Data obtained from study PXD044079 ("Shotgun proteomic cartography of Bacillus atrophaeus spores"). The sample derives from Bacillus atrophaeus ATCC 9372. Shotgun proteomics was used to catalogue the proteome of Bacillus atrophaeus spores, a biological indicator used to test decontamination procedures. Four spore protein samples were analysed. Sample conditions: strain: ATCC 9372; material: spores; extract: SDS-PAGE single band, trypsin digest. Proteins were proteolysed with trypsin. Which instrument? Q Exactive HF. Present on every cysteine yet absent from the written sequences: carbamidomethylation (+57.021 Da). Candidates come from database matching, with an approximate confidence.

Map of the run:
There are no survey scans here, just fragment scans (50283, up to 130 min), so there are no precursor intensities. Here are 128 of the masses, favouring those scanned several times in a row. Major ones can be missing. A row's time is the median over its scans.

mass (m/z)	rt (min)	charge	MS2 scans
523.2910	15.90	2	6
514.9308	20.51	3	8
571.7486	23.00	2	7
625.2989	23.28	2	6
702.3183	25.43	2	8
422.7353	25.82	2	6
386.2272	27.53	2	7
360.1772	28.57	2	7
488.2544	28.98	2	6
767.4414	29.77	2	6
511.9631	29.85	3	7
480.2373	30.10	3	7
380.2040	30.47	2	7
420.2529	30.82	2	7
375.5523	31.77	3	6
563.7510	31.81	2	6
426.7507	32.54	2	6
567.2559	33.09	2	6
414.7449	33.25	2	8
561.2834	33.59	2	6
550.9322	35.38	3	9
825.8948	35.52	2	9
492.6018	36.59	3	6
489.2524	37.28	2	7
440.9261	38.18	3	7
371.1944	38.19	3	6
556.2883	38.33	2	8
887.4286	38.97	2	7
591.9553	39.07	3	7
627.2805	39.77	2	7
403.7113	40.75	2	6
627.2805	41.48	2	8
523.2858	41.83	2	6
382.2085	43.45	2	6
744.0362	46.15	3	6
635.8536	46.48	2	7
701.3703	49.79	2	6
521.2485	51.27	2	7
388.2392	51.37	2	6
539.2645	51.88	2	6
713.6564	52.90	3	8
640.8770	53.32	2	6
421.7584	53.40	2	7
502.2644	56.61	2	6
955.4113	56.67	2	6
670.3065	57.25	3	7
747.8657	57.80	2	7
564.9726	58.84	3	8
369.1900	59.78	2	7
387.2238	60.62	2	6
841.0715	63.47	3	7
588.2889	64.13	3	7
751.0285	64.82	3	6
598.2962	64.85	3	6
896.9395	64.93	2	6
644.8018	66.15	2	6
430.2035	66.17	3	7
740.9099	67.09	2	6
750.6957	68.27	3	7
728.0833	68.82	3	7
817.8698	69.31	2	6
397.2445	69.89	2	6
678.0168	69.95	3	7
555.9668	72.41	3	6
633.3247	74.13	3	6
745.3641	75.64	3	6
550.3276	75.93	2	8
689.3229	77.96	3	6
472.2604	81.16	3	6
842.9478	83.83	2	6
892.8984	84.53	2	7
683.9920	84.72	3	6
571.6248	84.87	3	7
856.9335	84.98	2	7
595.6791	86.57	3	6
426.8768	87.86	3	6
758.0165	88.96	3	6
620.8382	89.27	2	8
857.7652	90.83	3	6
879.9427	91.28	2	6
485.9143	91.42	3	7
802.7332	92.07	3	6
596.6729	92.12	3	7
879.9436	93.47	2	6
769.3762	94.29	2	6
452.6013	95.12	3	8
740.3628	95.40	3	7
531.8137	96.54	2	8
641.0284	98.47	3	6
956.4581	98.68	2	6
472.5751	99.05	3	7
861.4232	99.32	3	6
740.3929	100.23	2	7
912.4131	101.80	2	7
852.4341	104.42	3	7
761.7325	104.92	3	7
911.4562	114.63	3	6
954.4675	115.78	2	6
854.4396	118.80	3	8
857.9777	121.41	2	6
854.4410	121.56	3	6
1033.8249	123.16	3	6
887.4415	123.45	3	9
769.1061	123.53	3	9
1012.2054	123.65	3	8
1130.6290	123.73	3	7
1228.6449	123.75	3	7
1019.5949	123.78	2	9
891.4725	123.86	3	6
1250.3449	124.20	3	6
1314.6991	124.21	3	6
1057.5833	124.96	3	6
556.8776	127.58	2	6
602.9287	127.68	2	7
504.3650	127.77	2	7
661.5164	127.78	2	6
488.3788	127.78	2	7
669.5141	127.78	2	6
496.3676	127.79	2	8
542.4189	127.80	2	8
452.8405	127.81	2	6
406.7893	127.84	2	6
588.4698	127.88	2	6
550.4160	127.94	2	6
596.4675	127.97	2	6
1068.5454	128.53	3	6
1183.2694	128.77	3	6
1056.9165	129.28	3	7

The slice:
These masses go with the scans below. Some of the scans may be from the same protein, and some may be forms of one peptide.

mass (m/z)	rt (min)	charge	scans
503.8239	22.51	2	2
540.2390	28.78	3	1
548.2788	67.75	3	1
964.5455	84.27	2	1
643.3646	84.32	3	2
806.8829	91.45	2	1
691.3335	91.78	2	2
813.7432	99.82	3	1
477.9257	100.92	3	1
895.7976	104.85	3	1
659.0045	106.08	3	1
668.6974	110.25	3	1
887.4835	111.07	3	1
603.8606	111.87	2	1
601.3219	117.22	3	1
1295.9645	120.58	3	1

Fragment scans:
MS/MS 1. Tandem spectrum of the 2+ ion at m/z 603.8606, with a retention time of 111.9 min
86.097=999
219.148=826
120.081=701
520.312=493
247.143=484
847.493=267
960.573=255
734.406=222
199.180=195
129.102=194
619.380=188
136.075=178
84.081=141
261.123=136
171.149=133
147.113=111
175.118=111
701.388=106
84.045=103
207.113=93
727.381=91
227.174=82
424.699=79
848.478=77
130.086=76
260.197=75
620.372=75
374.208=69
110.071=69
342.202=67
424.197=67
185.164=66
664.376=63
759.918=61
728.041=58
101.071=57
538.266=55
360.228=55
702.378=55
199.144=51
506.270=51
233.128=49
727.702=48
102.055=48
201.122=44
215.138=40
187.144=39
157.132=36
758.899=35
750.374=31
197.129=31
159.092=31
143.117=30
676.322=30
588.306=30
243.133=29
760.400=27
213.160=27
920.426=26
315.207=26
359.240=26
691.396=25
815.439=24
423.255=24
Fragment assignments: imm. K-NH3 (84.08); imm. L/I (86.10); imm. F (120.08); y1-H2O (129.10); y1-NH3 (130.09); imm. Y (136.08); y1 (147.11); int. VI-CO (185.16); int. VP (197.13); int. II-CO (199.18); int. VI (213.16); a2 (219.15); int. II (227.17); int. PY-CO (233.13); b2 (247.14); y2 (260.20); int. PY (261.12); int. IID (342.20); b3 (360.23); int. PYI (374.21); y3 (423.26); y4 (520.31); y5 (619.38); y6 (734.41); y7 (847.49); y8 (960.57)
Interpretation: FVIIDVPYIK
Probability correct: 0.99

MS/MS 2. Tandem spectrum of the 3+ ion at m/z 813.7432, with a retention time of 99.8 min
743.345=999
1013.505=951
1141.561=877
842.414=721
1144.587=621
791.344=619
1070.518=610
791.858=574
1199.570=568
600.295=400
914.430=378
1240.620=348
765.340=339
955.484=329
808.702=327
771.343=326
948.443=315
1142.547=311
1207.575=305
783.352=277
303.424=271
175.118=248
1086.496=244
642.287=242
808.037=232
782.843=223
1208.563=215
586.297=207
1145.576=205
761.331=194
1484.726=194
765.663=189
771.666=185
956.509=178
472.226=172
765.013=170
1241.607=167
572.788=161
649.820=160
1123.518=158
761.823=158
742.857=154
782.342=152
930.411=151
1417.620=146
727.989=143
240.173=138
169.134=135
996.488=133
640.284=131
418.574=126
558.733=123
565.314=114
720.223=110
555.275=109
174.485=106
Fragment assignments: y1 (175.12); b5 (565.31); b10^2 (600.30); y5 (642.29); b11^2 (649.82); b13^2 (742.86); y6 (743.35); y7 (842.41); b8 (914.43); y8 (955.48); b9-NH3 (996.49); b9 (1013.51); y9 (1070.52); y10 (1141.56); b10 (1199.57); y11 (1240.62); b13 (1484.73)
Interpretation: VSLHQGEYVWVADLVTSEHNR
Probability correct: 0.99

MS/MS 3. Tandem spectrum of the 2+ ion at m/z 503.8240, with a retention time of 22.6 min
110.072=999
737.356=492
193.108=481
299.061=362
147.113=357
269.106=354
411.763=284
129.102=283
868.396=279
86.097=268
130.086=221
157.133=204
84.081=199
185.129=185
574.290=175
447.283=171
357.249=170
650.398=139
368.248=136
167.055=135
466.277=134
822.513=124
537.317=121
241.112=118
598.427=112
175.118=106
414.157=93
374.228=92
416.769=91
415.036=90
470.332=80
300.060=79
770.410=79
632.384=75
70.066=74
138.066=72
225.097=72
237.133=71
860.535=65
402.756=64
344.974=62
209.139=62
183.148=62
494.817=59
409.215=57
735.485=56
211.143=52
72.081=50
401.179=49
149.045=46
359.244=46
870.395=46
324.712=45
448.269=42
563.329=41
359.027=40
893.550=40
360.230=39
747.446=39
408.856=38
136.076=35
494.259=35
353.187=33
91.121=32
Fragment assignments: imm. P (70.07); imm. K-NH3 (84.08); imm. L/I (86.10); imm. H (110.07); y1-H2O (129.10); y1-NH3 (130.09); y1 (147.11); a2 (157.13); int. LP-CO (183.15); b2 (185.13); int. LP (211.14); int. SH (225.10); y3 (357.25); y6^2 (368.25); b7^2 (374.23); y7-H2O^2 (402.76); b4 (409.22); y7^2 (411.76); y8^2 (447.28); int. SHKL (466.28); y4 (470.33); precursor-H2O^2 (494.82); b5 (537.32); y5 (598.43); b6-H2O (632.38); b6 (650.40); y6 (735.49); b7 (747.45); y7 (822.51); b8 (860.54); y8 (893.55)
Interpretation: LASHKLPIK
Probability correct: 0.99

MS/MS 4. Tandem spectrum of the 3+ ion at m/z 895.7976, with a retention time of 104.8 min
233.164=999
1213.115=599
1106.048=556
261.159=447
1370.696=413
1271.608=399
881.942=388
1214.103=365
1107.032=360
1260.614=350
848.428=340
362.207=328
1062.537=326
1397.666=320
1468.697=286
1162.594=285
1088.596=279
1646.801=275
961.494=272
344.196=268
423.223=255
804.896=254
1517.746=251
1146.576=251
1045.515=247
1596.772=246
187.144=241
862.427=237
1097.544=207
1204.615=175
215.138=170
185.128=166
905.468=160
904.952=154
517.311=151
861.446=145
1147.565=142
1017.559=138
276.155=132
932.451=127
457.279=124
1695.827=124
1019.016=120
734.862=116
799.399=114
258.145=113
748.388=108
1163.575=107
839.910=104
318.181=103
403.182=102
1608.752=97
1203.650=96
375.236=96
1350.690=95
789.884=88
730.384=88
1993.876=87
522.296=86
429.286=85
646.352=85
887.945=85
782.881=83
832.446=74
Fragment assignments: int. IT-CO (187.14); int. IT (215.14); a2 (233.16); b2 (261.16); b3-H2O (344.20); b3 (362.21); y3 (375.24); int. LSSD (403.18); b4-H2O (457.28); y5 (517.31); y6 (646.35); y14^2 (734.86); y15-H2O^2 (789.88); y16-NH3^2 (839.91); y16^2 (848.43); y8 (862.43); y17^2 (904.95); y9 (961.49); y19^2 (1019.02); y20^2 (1062.54); y21-NH3^2 (1097.54); y21^2 (1106.05); y11 (1146.58); b22-NH3^2 (1147.57); y22^2 (1162.59); y23-NH3^2 (1204.62); y23^2 (1213.12); y12 (1260.61); y13 (1397.67); y14 (1468.70); y15 (1596.77); y16 (1695.83)
Interpretation: FITLSSDLIVQAHNGQVSEEAASIR
Probability correct: 0.99

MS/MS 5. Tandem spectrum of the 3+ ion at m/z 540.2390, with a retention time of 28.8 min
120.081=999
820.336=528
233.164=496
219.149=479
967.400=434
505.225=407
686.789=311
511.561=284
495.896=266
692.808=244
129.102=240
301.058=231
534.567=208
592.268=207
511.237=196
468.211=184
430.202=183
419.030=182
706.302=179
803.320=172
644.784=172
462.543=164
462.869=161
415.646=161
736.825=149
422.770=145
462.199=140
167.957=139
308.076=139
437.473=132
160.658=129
Fragment assignments: imm. F (120.08); a2 (219.15); precursor-NH3^3 (534.57); b10^2 (592.27); y12^2 (686.79); b12^2 (692.81)
Interpretation: FVKREEIGGESNES, carrying a calcium ion in place of two protons (+37.947 Da) at an undetermined site
Probability correct: 0.40

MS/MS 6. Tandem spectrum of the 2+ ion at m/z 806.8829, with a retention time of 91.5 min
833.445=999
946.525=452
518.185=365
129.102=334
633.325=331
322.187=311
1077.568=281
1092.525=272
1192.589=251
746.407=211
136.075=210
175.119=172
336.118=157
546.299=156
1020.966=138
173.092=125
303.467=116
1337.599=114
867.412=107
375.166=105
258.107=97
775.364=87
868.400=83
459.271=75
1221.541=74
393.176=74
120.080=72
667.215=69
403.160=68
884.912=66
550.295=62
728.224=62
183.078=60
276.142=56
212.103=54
Fragment assignments: imm. Y (136.08); a2 (173.09); y1 (175.12); b2-H2O (183.08); b3 (258.11); int. GYD (336.12); b4-H2O (403.16); y4 (459.27); b5-H2O (518.19); y5 (546.30); y6 (633.33); y7 (746.41); y8 (833.45); y9 (946.53); y10 (1077.57); y11 (1192.59)
Interpretation: EAGYDMISLSSGVQR
Probability correct: 0.99

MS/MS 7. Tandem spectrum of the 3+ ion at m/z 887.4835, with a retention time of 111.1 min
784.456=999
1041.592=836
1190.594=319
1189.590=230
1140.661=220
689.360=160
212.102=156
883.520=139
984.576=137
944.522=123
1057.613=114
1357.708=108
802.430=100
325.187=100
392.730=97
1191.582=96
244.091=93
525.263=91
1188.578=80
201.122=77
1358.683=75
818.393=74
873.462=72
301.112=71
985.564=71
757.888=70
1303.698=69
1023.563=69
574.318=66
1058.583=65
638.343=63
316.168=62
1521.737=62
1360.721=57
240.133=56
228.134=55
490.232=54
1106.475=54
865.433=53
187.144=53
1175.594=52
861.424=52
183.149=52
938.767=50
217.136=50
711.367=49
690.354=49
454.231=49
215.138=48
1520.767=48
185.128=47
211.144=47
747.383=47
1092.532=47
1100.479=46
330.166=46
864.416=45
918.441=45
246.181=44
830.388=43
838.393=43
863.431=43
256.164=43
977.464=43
Fragment assignments: int. PL-CO (183.15); int. IA (185.13); int. TV (201.12); int. PL (211.14); int. IN (228.13); int. NE (244.09); int. IAA (256.16); int. NEG (301.11); int. PLN (325.19); y7^2 (392.73); int. PLNE (454.23); int. PLNEA (525.26); y5 (574.32); b7 (689.36); y7 (784.46); b8 (802.43); y8 (883.52); b10 (944.52); y9 (984.58); y10-H2O (1023.56); y10 (1041.59); b11 (1057.61); y11 (1140.66); b14 (1357.71); y13 (1360.72); b15 (1520.77)
Interpretation: AKEGFGVIAAINEGYVGTVPLNEALK
Probability correct: 0.90

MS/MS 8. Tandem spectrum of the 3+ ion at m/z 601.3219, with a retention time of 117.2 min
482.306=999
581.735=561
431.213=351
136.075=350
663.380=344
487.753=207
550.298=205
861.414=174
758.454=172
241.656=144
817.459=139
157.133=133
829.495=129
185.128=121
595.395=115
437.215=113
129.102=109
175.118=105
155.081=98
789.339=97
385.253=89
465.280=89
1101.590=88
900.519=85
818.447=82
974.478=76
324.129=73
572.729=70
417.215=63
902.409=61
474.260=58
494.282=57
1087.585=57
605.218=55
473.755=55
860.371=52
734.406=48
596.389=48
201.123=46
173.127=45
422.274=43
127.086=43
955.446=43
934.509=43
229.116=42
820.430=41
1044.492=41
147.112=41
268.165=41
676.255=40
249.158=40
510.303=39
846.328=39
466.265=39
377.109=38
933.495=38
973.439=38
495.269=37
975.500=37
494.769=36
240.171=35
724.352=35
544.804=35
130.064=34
Fragment assignments: imm. Y (136.08); a2 (157.13); y1 (175.12); b2 (185.13); y4^2 (241.66); int. DTC (377.11); y3 (385.25); y4-NH3 (465.28); y4 (482.31); y5 (595.40); y6 (758.45); b7 (789.34); y7 (829.50); y8 (900.52); b8 (902.41); b9-H2O (955.45); b10 (1044.49)
Interpretation: ALIDTCDLAAYIPPLR
Probability correct: 0.99

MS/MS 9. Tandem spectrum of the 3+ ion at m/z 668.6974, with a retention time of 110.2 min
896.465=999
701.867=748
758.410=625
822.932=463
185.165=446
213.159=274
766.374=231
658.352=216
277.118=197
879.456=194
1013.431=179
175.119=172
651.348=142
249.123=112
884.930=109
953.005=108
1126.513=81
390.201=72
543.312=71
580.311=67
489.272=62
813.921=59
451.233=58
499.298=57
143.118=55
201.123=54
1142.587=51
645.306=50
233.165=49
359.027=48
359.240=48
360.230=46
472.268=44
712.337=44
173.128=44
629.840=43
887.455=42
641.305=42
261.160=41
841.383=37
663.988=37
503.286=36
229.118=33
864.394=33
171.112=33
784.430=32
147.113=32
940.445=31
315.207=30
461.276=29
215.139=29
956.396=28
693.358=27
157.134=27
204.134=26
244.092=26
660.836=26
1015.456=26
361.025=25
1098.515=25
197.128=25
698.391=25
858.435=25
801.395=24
Fragment assignments: int. VA-CO (143.12); int. VA (171.11); int. IS-CO (173.13); y1 (175.12); a2 (185.17); int. IS (201.12); b2 (213.16); int. EV (229.12); int. LF-CO (233.17); int. FE-CO (249.12); int. LF (261.16); int. FE (277.12); y3 (359.24); b3 (360.23); int. LFE (390.20); a4 (461.28); y8^2 (472.27); b4 (489.27); int. LFEI (503.29); y10^2 (580.31); y11^2 (629.84); y12^2 (658.35); y13-NH3^2 (693.36); y6-NH3 (698.39); y13^2 (701.87); y14^2 (758.41); y15-H2O^2 (813.92); y15^2 (822.93); y16-H2O^2 (887.46); y16^2 (896.47); y17^2 (953.01); y10-NH3 (1142.59)
Interpretation: VLFEISGVSEEVAREALR
Probability correct: 0.99

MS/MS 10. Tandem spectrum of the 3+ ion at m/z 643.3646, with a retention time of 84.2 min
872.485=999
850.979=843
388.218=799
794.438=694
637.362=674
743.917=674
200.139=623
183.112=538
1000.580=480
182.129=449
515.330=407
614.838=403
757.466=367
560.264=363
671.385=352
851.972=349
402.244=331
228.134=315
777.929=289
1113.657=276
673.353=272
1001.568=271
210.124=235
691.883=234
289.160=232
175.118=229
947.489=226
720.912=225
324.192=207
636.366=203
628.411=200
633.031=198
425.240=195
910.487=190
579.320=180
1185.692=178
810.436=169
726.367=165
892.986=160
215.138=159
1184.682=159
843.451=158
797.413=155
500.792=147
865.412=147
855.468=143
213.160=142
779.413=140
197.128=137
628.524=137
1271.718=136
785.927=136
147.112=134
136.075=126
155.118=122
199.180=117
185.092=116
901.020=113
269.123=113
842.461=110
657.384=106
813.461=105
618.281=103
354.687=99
Fragment assignments: y1 (175.12); int. LT-H2O (197.13); a2 (200.14); b2-H2O (210.12); int. VL (213.16); int. LT (215.14); b2 (228.13); y2 (289.16); b3-NH3 (324.19); y3 (402.24); b4-NH3 (425.24); y8^2 (500.79); y4 (515.33); y5 (628.41); y11^2 (636.37); precursor-H2O^3 (637.36); y12-NH3^2 (691.88); b7-H2O (726.37); y13^2 (743.92); y6 (757.47); y14-NH3^2 (785.93); y14^2 (794.44); b8-H2O (797.41); y15-NH3^2 (842.46); y15^2 (850.98); y7-NH3 (855.47); y7 (872.49); b9-H2O (910.49); y8 (1000.58); y9 (1113.66); y10 (1184.68); y10+i (1185.69); y11 (1271.72)
Interpretation: QVLTSQSALKDELLINR
Probability correct: 0.99

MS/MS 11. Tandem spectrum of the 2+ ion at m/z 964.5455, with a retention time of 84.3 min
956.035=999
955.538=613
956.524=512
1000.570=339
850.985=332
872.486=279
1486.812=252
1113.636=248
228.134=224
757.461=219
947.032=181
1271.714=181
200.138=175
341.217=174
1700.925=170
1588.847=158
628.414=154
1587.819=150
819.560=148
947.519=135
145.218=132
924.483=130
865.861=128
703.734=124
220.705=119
Same neutral mass as scan 10, in a different charge state and at about the same time. The peaks in common include scan 10's b2, y5, y6, y7, y8, y11 and y15^2.
Fragment assignments: a2 (200.14); b2 (228.13); b3 (341.22); y5 (628.41); y6 (757.46); y15^2 (850.99); y7 (872.49); precursor-H2O^2 (955.54); precursor-NH3^2 (956.04); y8 (1000.57); y11 (1271.71); y13 (1486.81); y15 (1700.93)
Interpretation: QVLTSQSALKDELLINR
Probability correct: 0.99

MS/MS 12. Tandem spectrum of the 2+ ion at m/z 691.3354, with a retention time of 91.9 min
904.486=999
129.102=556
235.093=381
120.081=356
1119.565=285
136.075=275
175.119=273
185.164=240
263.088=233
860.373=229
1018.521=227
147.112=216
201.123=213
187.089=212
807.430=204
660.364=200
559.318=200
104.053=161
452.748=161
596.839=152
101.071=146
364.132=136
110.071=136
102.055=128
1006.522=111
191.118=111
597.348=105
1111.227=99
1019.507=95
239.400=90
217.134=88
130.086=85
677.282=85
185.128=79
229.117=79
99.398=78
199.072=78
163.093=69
Fragment assignments: imm. E (102.06); imm. M (104.05); imm. F (120.08); y1 (175.12); int. EV-CO (201.12); int. EV (229.12); a2 (235.09); b2 (263.09); b3 (364.13); y8^2 (452.75); y5 (559.32); y6 (660.36); y7 (807.43); y8 (904.49); y9 (1018.52); y10 (1119.57)
Interpretation: MMTNPFTGEVVR
Probability correct: 0.99

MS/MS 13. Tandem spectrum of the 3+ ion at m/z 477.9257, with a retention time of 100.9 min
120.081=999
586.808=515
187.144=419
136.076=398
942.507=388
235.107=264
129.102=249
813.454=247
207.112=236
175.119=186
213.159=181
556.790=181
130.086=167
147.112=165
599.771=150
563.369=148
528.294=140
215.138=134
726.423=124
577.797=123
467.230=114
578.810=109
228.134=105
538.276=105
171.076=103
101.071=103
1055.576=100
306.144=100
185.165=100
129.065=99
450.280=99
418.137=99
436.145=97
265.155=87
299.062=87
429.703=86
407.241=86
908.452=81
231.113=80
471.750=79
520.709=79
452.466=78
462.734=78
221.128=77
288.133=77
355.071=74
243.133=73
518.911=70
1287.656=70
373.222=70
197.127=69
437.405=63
Fragment assignments: a2 (101.07); imm. F (120.08); b2 (129.07); y1-H2O (129.10); y1-NH3 (130.09); imm. Y (136.08); y1 (147.11); int. TI-CO (187.14); int. TI-H2O (197.13); int. TI (215.14); int. IE (243.13); int. GFT-H2O (288.13); int. GFT (306.14); y6^2 (407.24); y3 (450.28); y7^2 (471.75); y8^2 (528.29); y4 (563.37); y9^2 (578.81); y5 (726.42); y6 (813.45); y7 (942.51); y8 (1055.58)
Interpretation: AGFTIESYLFRK
Probability correct: 0.99

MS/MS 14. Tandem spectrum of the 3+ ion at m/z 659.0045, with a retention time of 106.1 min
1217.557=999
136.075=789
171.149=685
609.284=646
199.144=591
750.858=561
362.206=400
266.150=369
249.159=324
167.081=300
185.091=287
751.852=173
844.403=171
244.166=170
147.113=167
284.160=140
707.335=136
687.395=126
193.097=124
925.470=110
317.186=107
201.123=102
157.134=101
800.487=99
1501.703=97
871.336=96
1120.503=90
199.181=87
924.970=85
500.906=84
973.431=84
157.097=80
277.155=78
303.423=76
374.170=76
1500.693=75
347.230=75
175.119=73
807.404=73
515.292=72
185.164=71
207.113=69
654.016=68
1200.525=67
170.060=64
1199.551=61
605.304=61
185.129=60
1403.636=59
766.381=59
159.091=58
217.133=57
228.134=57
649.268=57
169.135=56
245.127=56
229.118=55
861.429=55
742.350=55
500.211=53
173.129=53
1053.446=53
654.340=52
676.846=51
Fragment assignments: imm. Y (136.08); y1 (147.11); int. PS-CO (157.10); int. PS-H2O (167.08); a2 (171.15); int. SL-CO (173.13); int. PS (185.09); b2 (199.14); int. SL (201.12); int. PF-CO (217.13); int. PF (245.13); int. YI-CO (249.16); int. PSV-H2O (266.15); int. YI (277.16); int. PSV (284.16); y3 (347.23); b3 (362.21); int. PFE (374.17); y10^2 (609.28); y6 (707.34); y13-NH3^2 (742.35); y13^2 (750.86); y14^2 (807.40); y7 (844.40); y8 (973.43); y9 (1120.50); y10-H2O (1199.55); y10-NH3 (1200.53); y10 (1217.56); y12 (1403.64); y13 (1500.69); y13+i (1501.70)
Interpretation: VVYIPSVPFEHMNDSLK
Probability correct: 0.99

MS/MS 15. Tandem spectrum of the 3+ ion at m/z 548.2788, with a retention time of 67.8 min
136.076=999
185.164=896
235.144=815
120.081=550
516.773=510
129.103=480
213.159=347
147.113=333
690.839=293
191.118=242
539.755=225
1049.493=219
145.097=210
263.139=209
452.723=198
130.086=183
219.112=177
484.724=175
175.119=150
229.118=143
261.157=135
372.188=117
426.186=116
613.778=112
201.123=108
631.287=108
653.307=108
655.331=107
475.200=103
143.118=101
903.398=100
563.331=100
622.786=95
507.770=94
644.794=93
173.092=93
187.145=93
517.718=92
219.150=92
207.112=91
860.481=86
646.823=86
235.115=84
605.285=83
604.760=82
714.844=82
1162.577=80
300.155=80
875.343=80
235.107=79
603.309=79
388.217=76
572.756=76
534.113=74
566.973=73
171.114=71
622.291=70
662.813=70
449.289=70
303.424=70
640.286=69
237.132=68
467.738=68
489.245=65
Fragment assignments: imm. F (120.08); y1-H2O (129.10); y1-NH3 (130.09); imm. Y (136.08); y1 (147.11); a2 (235.14); b2 (263.14); y7^2 (467.74); y10-NH3^2 (646.82); y10^2 (655.33); y11^2 (690.84); y8 (1049.49); y9 (1162.58)
Interpretation: YVAFLDSDDRWKK
Probability correct: 0.99

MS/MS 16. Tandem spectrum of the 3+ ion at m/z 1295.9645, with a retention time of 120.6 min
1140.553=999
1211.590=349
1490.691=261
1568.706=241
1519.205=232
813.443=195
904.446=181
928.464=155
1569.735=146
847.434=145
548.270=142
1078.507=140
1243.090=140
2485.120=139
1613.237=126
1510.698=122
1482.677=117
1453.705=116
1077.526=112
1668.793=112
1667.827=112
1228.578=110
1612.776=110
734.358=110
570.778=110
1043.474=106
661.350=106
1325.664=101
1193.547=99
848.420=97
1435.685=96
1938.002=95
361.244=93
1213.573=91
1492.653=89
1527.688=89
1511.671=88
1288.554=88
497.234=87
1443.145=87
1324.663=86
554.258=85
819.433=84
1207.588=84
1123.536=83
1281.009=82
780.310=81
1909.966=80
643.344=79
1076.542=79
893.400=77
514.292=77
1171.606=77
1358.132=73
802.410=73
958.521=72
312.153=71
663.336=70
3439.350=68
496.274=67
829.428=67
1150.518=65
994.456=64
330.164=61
Fragment assignments: int. LTD-H2O (312.15); int. LTD (330.16); y3 (361.24); b5-H2O (496.27); int. PGLND (497.23); b5 (514.29); int. PGLNDG (554.26); y10^2 (570.78); b6-H2O (643.34); b6 (661.35); y7 (813.44); a7 (819.43); b7-H2O (829.43); b7 (847.43); b8 (904.45); y8 (928.46); y10-NH3 (1123.54); y10 (1140.55); b11 (1171.61); y11 (1211.59); y12 (1324.66); y12+i (1325.66); y13-H2O (1435.69); y13 (1453.71); y27^2 (1490.69); y28-NH3^2 (1510.70); y28^2 (1519.21); y15 (1667.83); y17 (1909.97)
Interpretation: ALLTDFWGPGLNDGPYEQEIVDELAPDDHDTVLTK with an M+2 precursor
Probability correct: 0.90

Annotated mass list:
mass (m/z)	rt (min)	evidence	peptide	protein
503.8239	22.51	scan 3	LASHKLPIK	rplP
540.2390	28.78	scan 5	FVKREEIGGESNES with a calcium ion in place of two protons (+37.947 Da) (unlocalised) (only a guess)	rplP, if the peptide is right
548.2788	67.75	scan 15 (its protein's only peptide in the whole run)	YVAFLDSDDRWKK	Glycosyltransferase (A0ABM5M1Z1) (rests on one peptide)
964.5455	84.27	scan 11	QVLTSQSALKDELLINR	Nitric-oxide reductase (A0ABM5LXN6)
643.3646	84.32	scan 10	QVLTSQSALKDELLINR	Nitric-oxide reductase (A0ABM5LXN6)
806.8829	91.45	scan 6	EAGYDMISLSSGVQR	Acetyltransferase (A0ABN3Z633)
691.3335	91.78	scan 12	MMTNPFTGEVVR	Nitric-oxide reductase (A0ABM5LXN6)
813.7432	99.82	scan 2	VSLHQGEYVWVADLVTSEHNR	Acetyltransferase (A0ABN3Z633)
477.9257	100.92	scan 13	AGFTIESYLFRK	Acetyltransferase (A0ABN3Z633)
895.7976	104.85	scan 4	FITLSSDLIVQAHNGQVSEEAASIR	Nitric-oxide reductase (A0ABM5LXN6)
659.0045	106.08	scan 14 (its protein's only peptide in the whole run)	VVYIPSVPFEHMNDSLK	YpiF (A0ABM5LXV1) (rests on one peptide)
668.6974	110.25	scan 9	VLFEISGVSEEVAREALR	rplP
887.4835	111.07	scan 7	AKEGFGVIAAINEGYVGTVPLNEALK	Nitric-oxide reductase (A0ABM5LXN6)
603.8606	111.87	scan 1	FVIIDVPYIK	Nitric-oxide reductase (A0ABM5LXN6)
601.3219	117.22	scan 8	ALIDTCDLAAYIPPLR	Nitric-oxide reductase (A0ABM5LXN6)
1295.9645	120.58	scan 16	ALLTDFWGPGLNDGPYEQEIVDELAPDDHDTVLTK with an M+2 precursor	isochorismatase (A0ABM5M0K0)

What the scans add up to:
- Scans 1, 4, 7, 8, 10, 11 and 12: 6 peptides of Nitric-oxide reductase (BATR1942_08365, A0ABM5LXN6). These scans cover residues 156-193, 196-205 and 211-268 of its 296 residues.
- Scans 2, 6 and 13: 3 peptides of Acetyltransferase (BATR1942_02345, A0ABN3Z633). These scans cover residues 66-86, 104-118 and 129-140 of its 142 residues.
- Scans 3 and 9: 2 peptides of Large ribosomal subunit protein uL16 (rplP, A0ABN3ZGY1). These scans cover residues 102-128 of its 144 residues. Scan 5 may belong here too.